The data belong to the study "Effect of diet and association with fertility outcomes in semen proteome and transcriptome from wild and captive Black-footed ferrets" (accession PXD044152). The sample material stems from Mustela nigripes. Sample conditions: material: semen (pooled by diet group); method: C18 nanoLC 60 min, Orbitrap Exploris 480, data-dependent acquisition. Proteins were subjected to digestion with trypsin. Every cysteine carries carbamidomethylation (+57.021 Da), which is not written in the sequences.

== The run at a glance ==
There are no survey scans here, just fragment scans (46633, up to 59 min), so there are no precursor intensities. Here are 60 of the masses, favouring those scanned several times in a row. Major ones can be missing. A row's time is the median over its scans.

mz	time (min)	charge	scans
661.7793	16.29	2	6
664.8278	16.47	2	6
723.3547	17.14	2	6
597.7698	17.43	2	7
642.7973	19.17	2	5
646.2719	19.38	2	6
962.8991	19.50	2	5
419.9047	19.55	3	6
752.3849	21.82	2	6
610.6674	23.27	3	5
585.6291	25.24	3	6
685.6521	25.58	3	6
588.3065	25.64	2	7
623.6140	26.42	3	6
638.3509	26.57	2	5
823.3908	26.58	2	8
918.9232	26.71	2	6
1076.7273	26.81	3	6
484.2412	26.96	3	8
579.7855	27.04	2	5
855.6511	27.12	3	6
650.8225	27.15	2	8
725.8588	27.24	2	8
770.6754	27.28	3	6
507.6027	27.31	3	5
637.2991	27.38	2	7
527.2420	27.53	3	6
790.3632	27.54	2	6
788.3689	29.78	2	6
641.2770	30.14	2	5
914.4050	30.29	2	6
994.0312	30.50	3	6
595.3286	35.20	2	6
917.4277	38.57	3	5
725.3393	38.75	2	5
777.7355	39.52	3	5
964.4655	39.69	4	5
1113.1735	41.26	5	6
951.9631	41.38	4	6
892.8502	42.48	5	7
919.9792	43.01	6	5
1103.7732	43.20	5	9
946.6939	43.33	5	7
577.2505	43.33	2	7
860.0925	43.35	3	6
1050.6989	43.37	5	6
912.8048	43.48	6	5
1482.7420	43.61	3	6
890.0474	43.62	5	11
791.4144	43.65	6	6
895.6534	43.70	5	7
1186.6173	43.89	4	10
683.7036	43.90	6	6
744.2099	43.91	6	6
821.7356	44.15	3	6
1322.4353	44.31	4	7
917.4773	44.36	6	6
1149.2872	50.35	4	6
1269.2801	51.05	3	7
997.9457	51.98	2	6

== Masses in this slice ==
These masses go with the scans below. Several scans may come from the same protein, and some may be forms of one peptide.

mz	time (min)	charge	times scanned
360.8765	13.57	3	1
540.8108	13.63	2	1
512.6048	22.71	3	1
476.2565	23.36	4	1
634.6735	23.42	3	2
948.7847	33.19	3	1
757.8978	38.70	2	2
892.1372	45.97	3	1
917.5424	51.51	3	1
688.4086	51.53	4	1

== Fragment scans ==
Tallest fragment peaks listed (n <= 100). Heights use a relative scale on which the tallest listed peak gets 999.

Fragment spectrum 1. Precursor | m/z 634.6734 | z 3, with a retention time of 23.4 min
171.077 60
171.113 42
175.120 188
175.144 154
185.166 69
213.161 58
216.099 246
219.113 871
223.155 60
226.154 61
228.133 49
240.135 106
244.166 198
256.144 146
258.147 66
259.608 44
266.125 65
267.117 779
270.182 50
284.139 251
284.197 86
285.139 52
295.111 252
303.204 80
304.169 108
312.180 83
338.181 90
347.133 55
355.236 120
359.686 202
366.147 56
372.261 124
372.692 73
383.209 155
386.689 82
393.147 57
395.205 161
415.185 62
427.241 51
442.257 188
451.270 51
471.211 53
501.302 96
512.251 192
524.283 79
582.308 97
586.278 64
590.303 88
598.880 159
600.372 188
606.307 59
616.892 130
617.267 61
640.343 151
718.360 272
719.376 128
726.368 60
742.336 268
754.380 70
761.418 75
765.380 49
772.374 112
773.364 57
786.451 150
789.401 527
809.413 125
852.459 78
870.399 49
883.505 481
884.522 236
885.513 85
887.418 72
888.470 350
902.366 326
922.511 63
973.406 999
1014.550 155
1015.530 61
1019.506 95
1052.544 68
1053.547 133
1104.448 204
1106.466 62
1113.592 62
Peptide call: AGHPLNQAVMPWVEKPK
How sure: high
From: Polyserase-2-like (LOC123393969, A0A8U0SJC7, Mustela putorius)
Explained peaks: [(226.154, "y2-H2O"), (244.166, "y2"), (266.125, "b3"), (355.236, "y3-NH3"), (359.686, "b7++"), (372.261, "y3"), (383.209, "internal PWV"), (386.689, "b8-NH3++"), (395.205, "b8++"), (442.257, "y7++"), (501.302, "y4"), (512.251, "internal PWVE"), (524.283, "internal PLNQA"), (590.303, "b6"), (600.372, "y5"), (640.343, "internal PWVEK"), (718.360, "b7"), (761.418, "y13-H2O++"), (772.374, "b8-NH3"), (786.451, "y6"), (789.401, "b8"), (883.505, "y7"), (888.470, "b9"), (1014.550, "y8"), (1019.506, "b10")]

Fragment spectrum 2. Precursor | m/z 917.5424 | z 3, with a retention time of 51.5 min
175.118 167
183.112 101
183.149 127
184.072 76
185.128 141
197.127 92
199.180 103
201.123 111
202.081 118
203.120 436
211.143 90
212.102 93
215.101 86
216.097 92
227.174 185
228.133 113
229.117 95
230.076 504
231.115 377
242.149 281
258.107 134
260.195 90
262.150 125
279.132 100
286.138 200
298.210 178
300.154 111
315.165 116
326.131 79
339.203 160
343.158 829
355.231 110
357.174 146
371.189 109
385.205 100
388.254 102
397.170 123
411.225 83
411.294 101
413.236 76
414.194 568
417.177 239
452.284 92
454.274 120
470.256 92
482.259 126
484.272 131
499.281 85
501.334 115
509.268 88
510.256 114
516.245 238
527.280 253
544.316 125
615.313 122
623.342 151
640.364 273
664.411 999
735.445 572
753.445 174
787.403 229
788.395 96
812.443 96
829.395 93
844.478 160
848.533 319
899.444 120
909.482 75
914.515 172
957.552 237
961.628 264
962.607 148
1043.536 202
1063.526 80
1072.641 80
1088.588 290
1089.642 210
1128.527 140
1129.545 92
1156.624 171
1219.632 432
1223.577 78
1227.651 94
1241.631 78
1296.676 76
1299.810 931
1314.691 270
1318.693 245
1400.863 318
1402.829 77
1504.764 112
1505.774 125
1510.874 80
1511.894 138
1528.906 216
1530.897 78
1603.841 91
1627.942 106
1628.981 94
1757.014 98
Peptide call: NDLALLLLQEVQTPIQLLAPLGHLK
How sure: high
From: Polyserase-2-like (LOC123393969, A0A8U0SJC7, Mustela putorius)
Explained peaks: [(183.149, "internal PI-CO"), (185.128, "internal LA"), (199.180, "internal LL-CO"), (201.123, "internal DL-CO"), (202.081, "a2"), (211.143, "internal PI"), (227.174, "internal LL"), (228.133, "internal VQ"), (229.117, "internal DL"), (230.076, "b2"), (242.149, "internal LQ"), (258.107, "internal QE"), (260.195, "y2"), (298.210, "internal LAL"), (300.154, "internal DLA"), (315.165, "a3"), (326.131, "b3-NH3"), (339.203, "internal PIQ"), (343.158, "b3"), (355.231, "internal LLQ"), (357.174, "internal QEV"), (371.189, "internal LQE"), (397.170, "b4-NH3"), (411.294, "internal LALL"), (413.236, "internal DLAL"), (414.194, "b4"), (452.284, "internal PIQL"), (454.274, "y4"), (470.256, "internal LQEV"), (484.272, "internal LLQE"), (499.281, "a5"), (509.268, "b5-H2O"), (510.256, "b5-NH3"), (527.280, "b5"), (623.342, "b6-NH3"), (640.364, "b6"), (664.411, "y6"), (735.445, "y7"), (753.445, "b7"), (848.533, "y8"), (961.628, "y9"), (1072.641, "y10-NH3"), (1299.810, "y12"), (1400.863, "y13"), (1511.894, "y14-NH3"), (1528.906, "y14"), (1757.014, "y16")]

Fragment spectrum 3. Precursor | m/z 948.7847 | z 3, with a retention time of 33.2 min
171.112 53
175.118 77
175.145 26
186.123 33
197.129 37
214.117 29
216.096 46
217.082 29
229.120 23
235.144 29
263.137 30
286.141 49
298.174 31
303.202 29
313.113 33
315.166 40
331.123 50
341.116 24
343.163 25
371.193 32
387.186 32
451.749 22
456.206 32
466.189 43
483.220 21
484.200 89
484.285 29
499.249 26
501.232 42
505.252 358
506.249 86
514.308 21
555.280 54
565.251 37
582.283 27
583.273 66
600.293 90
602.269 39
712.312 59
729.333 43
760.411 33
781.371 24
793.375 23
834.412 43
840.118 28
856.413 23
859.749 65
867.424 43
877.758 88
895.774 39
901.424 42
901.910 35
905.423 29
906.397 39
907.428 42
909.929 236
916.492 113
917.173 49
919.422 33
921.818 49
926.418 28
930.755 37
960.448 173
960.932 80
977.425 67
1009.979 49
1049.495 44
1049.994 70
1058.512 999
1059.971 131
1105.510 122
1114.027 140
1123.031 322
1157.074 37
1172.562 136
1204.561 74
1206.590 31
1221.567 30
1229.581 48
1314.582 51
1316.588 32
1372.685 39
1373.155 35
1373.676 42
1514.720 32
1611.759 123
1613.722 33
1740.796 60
Peptide call: GLDTNVEPVTPGSAVMCRPVSGN[+0.9840]GSWR
How sure: fairly high
From: Polyserase-2-like (LOC123393969, A0A8U0SJC7, Mustela putorius)
Explained peaks: [(171.112, "b2"), (175.118, "y1"), (186.123, "internal NV-CO"), (197.129, "internal PV"), (214.117, "internal NV"), (216.096, "internal TN"), (217.082, "internal DT"), (229.120, "internal LD"), (286.141, "b3"), (298.174, "internal PVT"), (313.113, "internal DTN-H2O"), (315.166, "internal TNV"), (331.123, "internal DTN"), (343.163, "internal NVE"), (387.186, "b4"), (456.206, "internal PVSGN[+0.9840]"), (483.220, "b5-H2O"), (484.200, "b5-NH3"), (501.232, "b5"), (505.252, "y4"), (582.283, "b6-H2O"), (583.273, "b6-NH3"), (600.293, "b6"), (602.269, "y5-H2O"), (712.312, "b7-NH3"), (729.333, "b7"), (901.424, "y17-NH3++"), (909.929, "y17++"), (960.448, "y9"), (1009.979, "y19++"), (1049.495, "y20-H2O++"), (1049.994, "y20-NH3++"), (1058.512, "y20++"), (1114.027, "y21-H2O++"), (1123.031, "y21++"), (1172.562, "y22++"), (1229.581, "y23++")]

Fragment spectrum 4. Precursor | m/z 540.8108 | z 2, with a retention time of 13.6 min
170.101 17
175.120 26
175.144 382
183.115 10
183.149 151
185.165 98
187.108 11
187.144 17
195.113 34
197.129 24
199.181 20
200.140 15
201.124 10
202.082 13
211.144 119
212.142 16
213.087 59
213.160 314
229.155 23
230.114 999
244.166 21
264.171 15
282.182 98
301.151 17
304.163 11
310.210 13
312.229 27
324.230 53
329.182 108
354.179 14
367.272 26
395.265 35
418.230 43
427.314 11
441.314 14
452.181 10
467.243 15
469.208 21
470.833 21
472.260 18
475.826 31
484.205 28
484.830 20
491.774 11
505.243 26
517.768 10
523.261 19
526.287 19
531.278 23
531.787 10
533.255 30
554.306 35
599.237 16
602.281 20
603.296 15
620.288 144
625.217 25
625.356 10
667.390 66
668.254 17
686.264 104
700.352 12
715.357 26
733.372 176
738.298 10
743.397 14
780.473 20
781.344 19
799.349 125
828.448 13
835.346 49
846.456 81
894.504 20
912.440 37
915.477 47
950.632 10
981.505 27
Peptide call: VSNILLHER
How sure: fairly high
From: Polyserase-2-like (LOC123393969, A0A8U0SJC7, Mustela putorius)
Explained peaks: [(175.120, "y1"), (187.108, "b2"), (301.151, "b3"), (304.163, "y2"), (554.306, "y4"), (667.390, "y5"), (780.473, "y6")]

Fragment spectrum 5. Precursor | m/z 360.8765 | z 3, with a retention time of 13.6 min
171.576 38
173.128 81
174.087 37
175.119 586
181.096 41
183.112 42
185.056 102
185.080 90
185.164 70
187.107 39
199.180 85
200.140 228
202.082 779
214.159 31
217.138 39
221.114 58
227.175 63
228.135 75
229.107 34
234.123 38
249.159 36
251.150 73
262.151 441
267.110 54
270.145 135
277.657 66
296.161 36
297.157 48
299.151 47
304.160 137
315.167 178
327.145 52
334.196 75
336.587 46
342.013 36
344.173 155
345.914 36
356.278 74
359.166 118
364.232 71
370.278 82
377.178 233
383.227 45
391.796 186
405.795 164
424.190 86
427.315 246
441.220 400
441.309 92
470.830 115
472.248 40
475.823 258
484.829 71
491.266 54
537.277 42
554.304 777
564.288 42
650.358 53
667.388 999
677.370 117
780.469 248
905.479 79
The same neutral mass as scan 4, at another charge and at about the same time. The peaks in common include scan 4's b2, y1, y2, y4, y5 and y6.
Peptide call: VSNILLHER
How sure: high
From: Polyserase-2-like (LOC123393969, A0A8U0SJC7, Mustela putorius)
Explained peaks: [(174.087, "internal SN-CO"), (175.119, "y1"), (187.107, "b2"), (199.180, "internal IL-CO"), (200.140, "internal NI-CO"), (202.082, "internal SN"), (221.114, "y3++"), (227.175, "internal IL"), (228.135, "internal NI"), (251.150, "internal LH"), (267.110, "internal HE"), (277.657, "y4++"), (297.157, "internal SNI-H2O"), (304.160, "y2"), (315.167, "internal SNI"), (334.196, "y5++"), (364.232, "internal LLH"), (424.190, "y3-NH3"), (441.220, "y3"), (537.277, "y4-NH3"), (554.304, "y4"), (650.358, "y5-NH3"), (667.388, "y5"), (780.469, "y6")]

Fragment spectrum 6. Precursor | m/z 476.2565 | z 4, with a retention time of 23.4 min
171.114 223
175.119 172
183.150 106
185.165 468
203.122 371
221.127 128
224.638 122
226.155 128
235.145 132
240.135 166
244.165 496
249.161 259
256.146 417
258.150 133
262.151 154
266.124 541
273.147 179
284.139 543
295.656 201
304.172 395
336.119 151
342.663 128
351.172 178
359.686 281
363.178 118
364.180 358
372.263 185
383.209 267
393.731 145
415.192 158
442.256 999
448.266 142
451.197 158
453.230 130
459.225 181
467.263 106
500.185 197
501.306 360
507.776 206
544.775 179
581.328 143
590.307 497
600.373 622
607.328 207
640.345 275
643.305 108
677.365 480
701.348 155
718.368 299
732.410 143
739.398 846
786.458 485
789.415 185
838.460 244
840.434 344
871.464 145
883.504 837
Same neutral mass as scan 1, at another charge and at about the same time. The peaks in common include scan 1's b8, y2, y3, y4, y5, y6, y7 and y7++.
Peptide call: AGHPLNQAVMPWVEKPK
How sure: high
From: Polyserase-2-like (LOC123393969, A0A8U0SJC7, Mustela putorius)
Explained peaks: [(171.114, "internal AV"), (226.155, "y2-H2O"), (244.165, "y2"), (256.146, "internal PW-CO"), (266.124, "b3"), (284.139, "internal PW"), (295.656, "b6++"), (351.172, "b7-NH3++"), (359.686, "b7++"), (363.178, "b4"), (372.263, "y3"), (383.209, "internal PWV"), (393.731, "y6++"), (442.256, "y7++"), (501.306, "y4"), (507.776, "y8++"), (590.307, "b6"), (600.373, "y5"), (640.345, "internal PWVEK"), (643.305, "b12-NH3++"), (701.348, "b13++"), (718.368, "b7"), (786.458, "y6"), (789.415, "b8"), (883.504, "y7")]

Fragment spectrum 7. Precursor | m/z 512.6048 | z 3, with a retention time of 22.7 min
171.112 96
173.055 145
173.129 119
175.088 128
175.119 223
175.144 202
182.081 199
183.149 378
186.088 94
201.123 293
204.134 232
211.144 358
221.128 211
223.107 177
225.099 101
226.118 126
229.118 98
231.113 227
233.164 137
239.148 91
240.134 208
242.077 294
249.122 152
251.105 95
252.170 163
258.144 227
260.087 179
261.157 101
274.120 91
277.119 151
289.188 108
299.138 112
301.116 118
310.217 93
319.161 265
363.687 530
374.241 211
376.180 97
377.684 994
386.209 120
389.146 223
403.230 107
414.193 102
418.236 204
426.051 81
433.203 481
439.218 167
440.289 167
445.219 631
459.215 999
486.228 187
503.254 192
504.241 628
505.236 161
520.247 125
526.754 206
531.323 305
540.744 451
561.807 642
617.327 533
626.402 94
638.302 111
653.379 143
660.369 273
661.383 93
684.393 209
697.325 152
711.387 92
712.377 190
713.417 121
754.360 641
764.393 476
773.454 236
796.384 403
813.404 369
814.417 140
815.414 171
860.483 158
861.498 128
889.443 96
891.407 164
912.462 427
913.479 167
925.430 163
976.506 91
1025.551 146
Peptide call: GDLGAPLVCHLQQK
How sure: high
From: Polyserase-2-like (LOC123393969, A0A8U0SJC7, Mustela putorius)
Explained peaks: [(173.055, "b2"), (258.144, "a3"), (386.209, "y3-NH3"), (403.230, "y3"), (414.193, "b5"), (561.807, "y9++"), (617.327, "y11-NH3++"), (653.379, "y5"), (796.384, "y6-NH3"), (813.404, "y6"), (912.462, "y7"), (1025.551, "y8")]

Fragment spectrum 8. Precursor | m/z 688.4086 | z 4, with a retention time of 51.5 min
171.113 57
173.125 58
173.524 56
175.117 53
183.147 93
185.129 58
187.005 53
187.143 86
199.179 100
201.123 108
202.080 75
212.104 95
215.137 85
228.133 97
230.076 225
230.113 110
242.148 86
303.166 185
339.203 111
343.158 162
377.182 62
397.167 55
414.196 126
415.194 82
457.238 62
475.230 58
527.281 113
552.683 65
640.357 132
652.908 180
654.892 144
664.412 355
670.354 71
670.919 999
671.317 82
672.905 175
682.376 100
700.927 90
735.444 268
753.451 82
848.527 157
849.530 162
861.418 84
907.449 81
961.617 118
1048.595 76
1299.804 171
The same neutral mass as scan 2, in a different charge state and at about the same time. Shared peaks include scan 2's b5, b6, b7, y6, y7, y8, y9 and y12.
Peptide call: NDLALLLLQEVQTPIQLLAPLGHLK
How sure: high
From: Polyserase-2-like (LOC123393969, A0A8U0SJC7, Mustela putorius)
Explained peaks: [(202.080, "a2"), (230.076, "b2"), (339.203, "internal PIQ"), (343.158, "b3"), (397.167, "b4-NH3"), (414.196, "b4"), (527.281, "b5"), (640.357, "b6"), (664.412, "y6"), (700.927, "y13++"), (735.444, "y7"), (753.451, "b7"), (848.527, "y8"), (849.530, "y8 iso1"), (961.617, "y9"), (1299.804, "y12")]

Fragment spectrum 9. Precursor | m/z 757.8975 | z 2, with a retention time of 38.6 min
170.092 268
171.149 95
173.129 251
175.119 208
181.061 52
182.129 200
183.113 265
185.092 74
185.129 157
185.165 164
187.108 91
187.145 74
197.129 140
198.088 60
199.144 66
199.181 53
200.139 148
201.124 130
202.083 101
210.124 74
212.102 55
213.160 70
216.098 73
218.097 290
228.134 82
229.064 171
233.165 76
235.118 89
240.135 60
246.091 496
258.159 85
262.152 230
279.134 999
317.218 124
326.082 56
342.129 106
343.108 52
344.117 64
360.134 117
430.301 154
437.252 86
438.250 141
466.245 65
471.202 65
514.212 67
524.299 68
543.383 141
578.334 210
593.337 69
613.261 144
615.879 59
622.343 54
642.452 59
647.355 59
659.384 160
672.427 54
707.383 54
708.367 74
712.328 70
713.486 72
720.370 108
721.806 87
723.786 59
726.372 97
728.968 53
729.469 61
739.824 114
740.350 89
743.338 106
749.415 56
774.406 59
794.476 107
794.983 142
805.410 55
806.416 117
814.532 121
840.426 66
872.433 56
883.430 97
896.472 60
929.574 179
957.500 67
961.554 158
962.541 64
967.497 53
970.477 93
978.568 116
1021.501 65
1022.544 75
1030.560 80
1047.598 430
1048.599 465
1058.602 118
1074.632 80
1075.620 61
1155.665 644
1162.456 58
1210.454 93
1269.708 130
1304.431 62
Peptide call: NMNPEDTAVILGLK
How sure: high
From: Polyserase-2-like (LOC123393969, A0A8U0SJC7, Mustela putorius)
Explained peaks: [(218.097, "a2"), (229.064, "b2-NH3"), (246.091, "b2"), (317.218, "y3"), (342.129, "b3-H2O"), (343.108, "b3-NH3"), (360.134, "b3"), (430.301, "y4"), (514.212, "internal PEDTA"), (543.383, "y5"), (578.334, "y11++"), (642.452, "y6"), (713.486, "y7"), (814.532, "y8"), (929.574, "y9"), (1058.602, "y10"), (1155.665, "y11"), (1269.708, "y12")]

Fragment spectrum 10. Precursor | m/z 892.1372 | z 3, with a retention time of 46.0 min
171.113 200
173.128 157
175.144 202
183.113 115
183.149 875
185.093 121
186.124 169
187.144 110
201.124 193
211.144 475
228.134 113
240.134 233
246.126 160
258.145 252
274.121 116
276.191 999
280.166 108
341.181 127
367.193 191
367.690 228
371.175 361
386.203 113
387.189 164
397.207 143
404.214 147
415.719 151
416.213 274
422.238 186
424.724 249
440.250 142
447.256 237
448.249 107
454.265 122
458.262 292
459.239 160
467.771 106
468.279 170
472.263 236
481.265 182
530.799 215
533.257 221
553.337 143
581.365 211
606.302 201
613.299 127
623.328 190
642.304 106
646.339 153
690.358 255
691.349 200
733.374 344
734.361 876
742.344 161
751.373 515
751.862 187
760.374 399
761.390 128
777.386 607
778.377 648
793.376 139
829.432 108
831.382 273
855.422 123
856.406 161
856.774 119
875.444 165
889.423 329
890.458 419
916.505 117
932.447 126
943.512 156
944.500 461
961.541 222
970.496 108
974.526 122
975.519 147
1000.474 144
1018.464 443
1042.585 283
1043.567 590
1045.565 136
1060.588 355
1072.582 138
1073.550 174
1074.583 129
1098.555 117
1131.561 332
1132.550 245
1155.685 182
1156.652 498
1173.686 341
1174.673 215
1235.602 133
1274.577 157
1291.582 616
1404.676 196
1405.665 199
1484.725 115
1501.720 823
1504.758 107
Peptide call: QPLHFQPLVLPICLEENLEQEK
How sure: high
From: Polyserase-2-like (LOC123393969, A0A8U0SJC7, Mustela putorius)
Explained peaks: [(183.149, "internal PL-CO"), (211.144, "internal PL"), (228.134, "internal NL"), (246.126, "internal IC-CO"), (258.145, "y2-H2O"), (274.121, "internal IC"), (367.193, "b6-H2O++"), (367.690, "b6-NH3++"), (371.175, "internal PIC"), (386.203, "y3-H2O"), (387.189, "y3-NH3"), (404.214, "y3"), (415.719, "b7-H2O++"), (416.213, "b7-NH3++"), (424.724, "b7++"), (459.239, "b4-NH3"), (472.263, "b8-H2O++"), (481.265, "b8++"), (530.799, "b9++"), (533.257, "y4"), (606.302, "b5-NH3"), (613.299, "internal PICLE"), (623.328, "b5"), (646.339, "y5"), (733.374, "b6-H2O"), (734.361, "b6-NH3"), (742.344, "internal PICLEE"), (751.373, "y12++"), (760.374, "y6"), (889.423, "y7"), (943.512, "b8-H2O"), (944.500, "b8-NH3"), (1018.464, "y8"), (1042.585, "b9-H2O"), (1043.567, "b9-NH3"), (1060.588, "b9"), (1131.561, "y9"), (1156.652, "b10-NH3"), (1173.686, "b10"), (1291.582, "y10"), (1404.676, "y11"), (1501.720, "y12")]

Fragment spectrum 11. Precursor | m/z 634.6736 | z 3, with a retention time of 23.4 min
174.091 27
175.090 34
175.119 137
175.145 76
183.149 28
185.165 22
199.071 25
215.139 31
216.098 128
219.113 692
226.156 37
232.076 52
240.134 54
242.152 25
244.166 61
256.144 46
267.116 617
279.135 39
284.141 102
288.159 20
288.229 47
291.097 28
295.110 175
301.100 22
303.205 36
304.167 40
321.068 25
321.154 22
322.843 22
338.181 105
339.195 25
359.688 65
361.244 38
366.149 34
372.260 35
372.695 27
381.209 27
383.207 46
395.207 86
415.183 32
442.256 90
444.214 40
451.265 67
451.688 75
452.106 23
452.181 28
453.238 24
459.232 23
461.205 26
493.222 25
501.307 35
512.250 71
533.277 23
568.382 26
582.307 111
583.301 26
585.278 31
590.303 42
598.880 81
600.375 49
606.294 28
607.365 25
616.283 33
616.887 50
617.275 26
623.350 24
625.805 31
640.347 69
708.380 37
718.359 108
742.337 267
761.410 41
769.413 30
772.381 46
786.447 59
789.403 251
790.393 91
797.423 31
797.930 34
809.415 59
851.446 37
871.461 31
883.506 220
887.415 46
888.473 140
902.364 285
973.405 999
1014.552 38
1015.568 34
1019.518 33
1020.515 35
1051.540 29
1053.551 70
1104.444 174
Same precursor as scan 1 and at about the same time. Shared peaks include scan 1's y2, y3, y4, y5, y6, y7, y7++ and y8.
Peptide call: AGHPLNQAVMPWVEKPK
How sure: high
From: Polyserase-2-like (LOC123393969, A0A8U0SJC7, Mustela putorius)
Explained peaks: [(226.156, "y2-H2O"), (242.152, "y4-H2O++"), (244.166, "y2"), (359.688, "b7++"), (372.260, "y3"), (395.207, "b8++"), (442.256, "y7++"), (501.307, "y4"), (590.303, "b6"), (600.375, "y5"), (718.359, "b7"), (761.410, "y13-H2O++"), (769.413, "y6-NH3"), (772.381, "b8-NH3"), (786.447, "y6"), (789.403, "b8"), (883.506, "y7"), (888.473, "b9"), (1014.552, "y8"), (1019.518, "b10"), (1020.515, "b10 iso1")]

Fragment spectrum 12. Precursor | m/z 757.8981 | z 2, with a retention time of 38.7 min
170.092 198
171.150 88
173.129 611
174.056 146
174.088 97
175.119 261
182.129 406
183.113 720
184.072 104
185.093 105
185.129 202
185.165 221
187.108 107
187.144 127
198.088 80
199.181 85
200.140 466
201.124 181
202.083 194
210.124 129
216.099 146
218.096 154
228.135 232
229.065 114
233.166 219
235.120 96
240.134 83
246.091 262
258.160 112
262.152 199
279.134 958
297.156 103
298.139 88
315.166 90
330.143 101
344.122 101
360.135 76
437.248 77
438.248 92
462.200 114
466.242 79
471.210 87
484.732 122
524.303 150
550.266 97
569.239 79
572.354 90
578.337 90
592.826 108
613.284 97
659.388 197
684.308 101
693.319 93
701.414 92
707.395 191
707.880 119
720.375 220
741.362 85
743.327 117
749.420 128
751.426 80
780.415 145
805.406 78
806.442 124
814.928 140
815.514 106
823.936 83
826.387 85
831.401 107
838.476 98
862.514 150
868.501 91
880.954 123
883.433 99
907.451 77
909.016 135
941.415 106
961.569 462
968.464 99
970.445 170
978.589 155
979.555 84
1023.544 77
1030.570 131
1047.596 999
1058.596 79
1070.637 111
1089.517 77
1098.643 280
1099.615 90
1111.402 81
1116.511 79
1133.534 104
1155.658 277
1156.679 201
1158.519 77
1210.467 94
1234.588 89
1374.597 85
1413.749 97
Same precursor as scan 9 and at about the same time. Shared peaks include that scan's b2, b3, y10, y11 and y11++.
Peptide call: NMNPEDTAVILGLK
How sure: low
From: Polyserase-2-like (LOC123393969, A0A8U0SJC7, Mustela putorius), if the peptide is right
Explained peaks: [(218.096, "a2"), (229.065, "b2-NH3"), (246.091, "b2"), (360.135, "b3"), (578.337, "y11++"), (1058.596, "y10"), (1155.658, "y11")]

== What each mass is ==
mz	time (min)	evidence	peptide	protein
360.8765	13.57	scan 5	VSNILLHER	Polyserase-2-like (A0A8U0SJC7)
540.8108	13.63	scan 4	VSNILLHER	Polyserase-2-like (A0A8U0SJC7)
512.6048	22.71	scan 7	GDLGAPLVCHLQQK	Polyserase-2-like (A0A8U0SJC7)
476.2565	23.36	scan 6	AGHPLNQAVMPWVEKPK	Polyserase-2-like (A0A8U0SJC7)
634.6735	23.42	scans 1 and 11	AGHPLNQAVMPWVEKPK	Polyserase-2-like (A0A8U0SJC7)
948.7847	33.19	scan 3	GLDTNVEPVTPGSAVMCRPVSGN[+0.9840]GSWR	Polyserase-2-like (A0A8U0SJC7)
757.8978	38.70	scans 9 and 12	NMNPEDTAVILGLK	Polyserase-2-like (A0A8U0SJC7)
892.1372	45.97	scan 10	QPLHFQPLVLPICLEENLEQEK	Polyserase-2-like (A0A8U0SJC7)
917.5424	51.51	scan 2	NDLALLLLQEVQTPIQLLAPLGHLK	Polyserase-2-like (A0A8U0SJC7)
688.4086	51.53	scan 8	NDLALLLLQEVQTPIQLLAPLGHLK	Polyserase-2-like (A0A8U0SJC7)

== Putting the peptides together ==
- Scans 1, 2, 3, 4, 5, 6, 7, 8, 9, 10 and 11: 7 peptides of Polyserase-2-like (LOC123393969, A0A8U0SJC7, Mustela putorius). These scans cover residues 81-102, 164-177, 308-321, 332-340, 350-374, 431-457 and 485-501 of its 526 residues. Scan 12 may belong here too.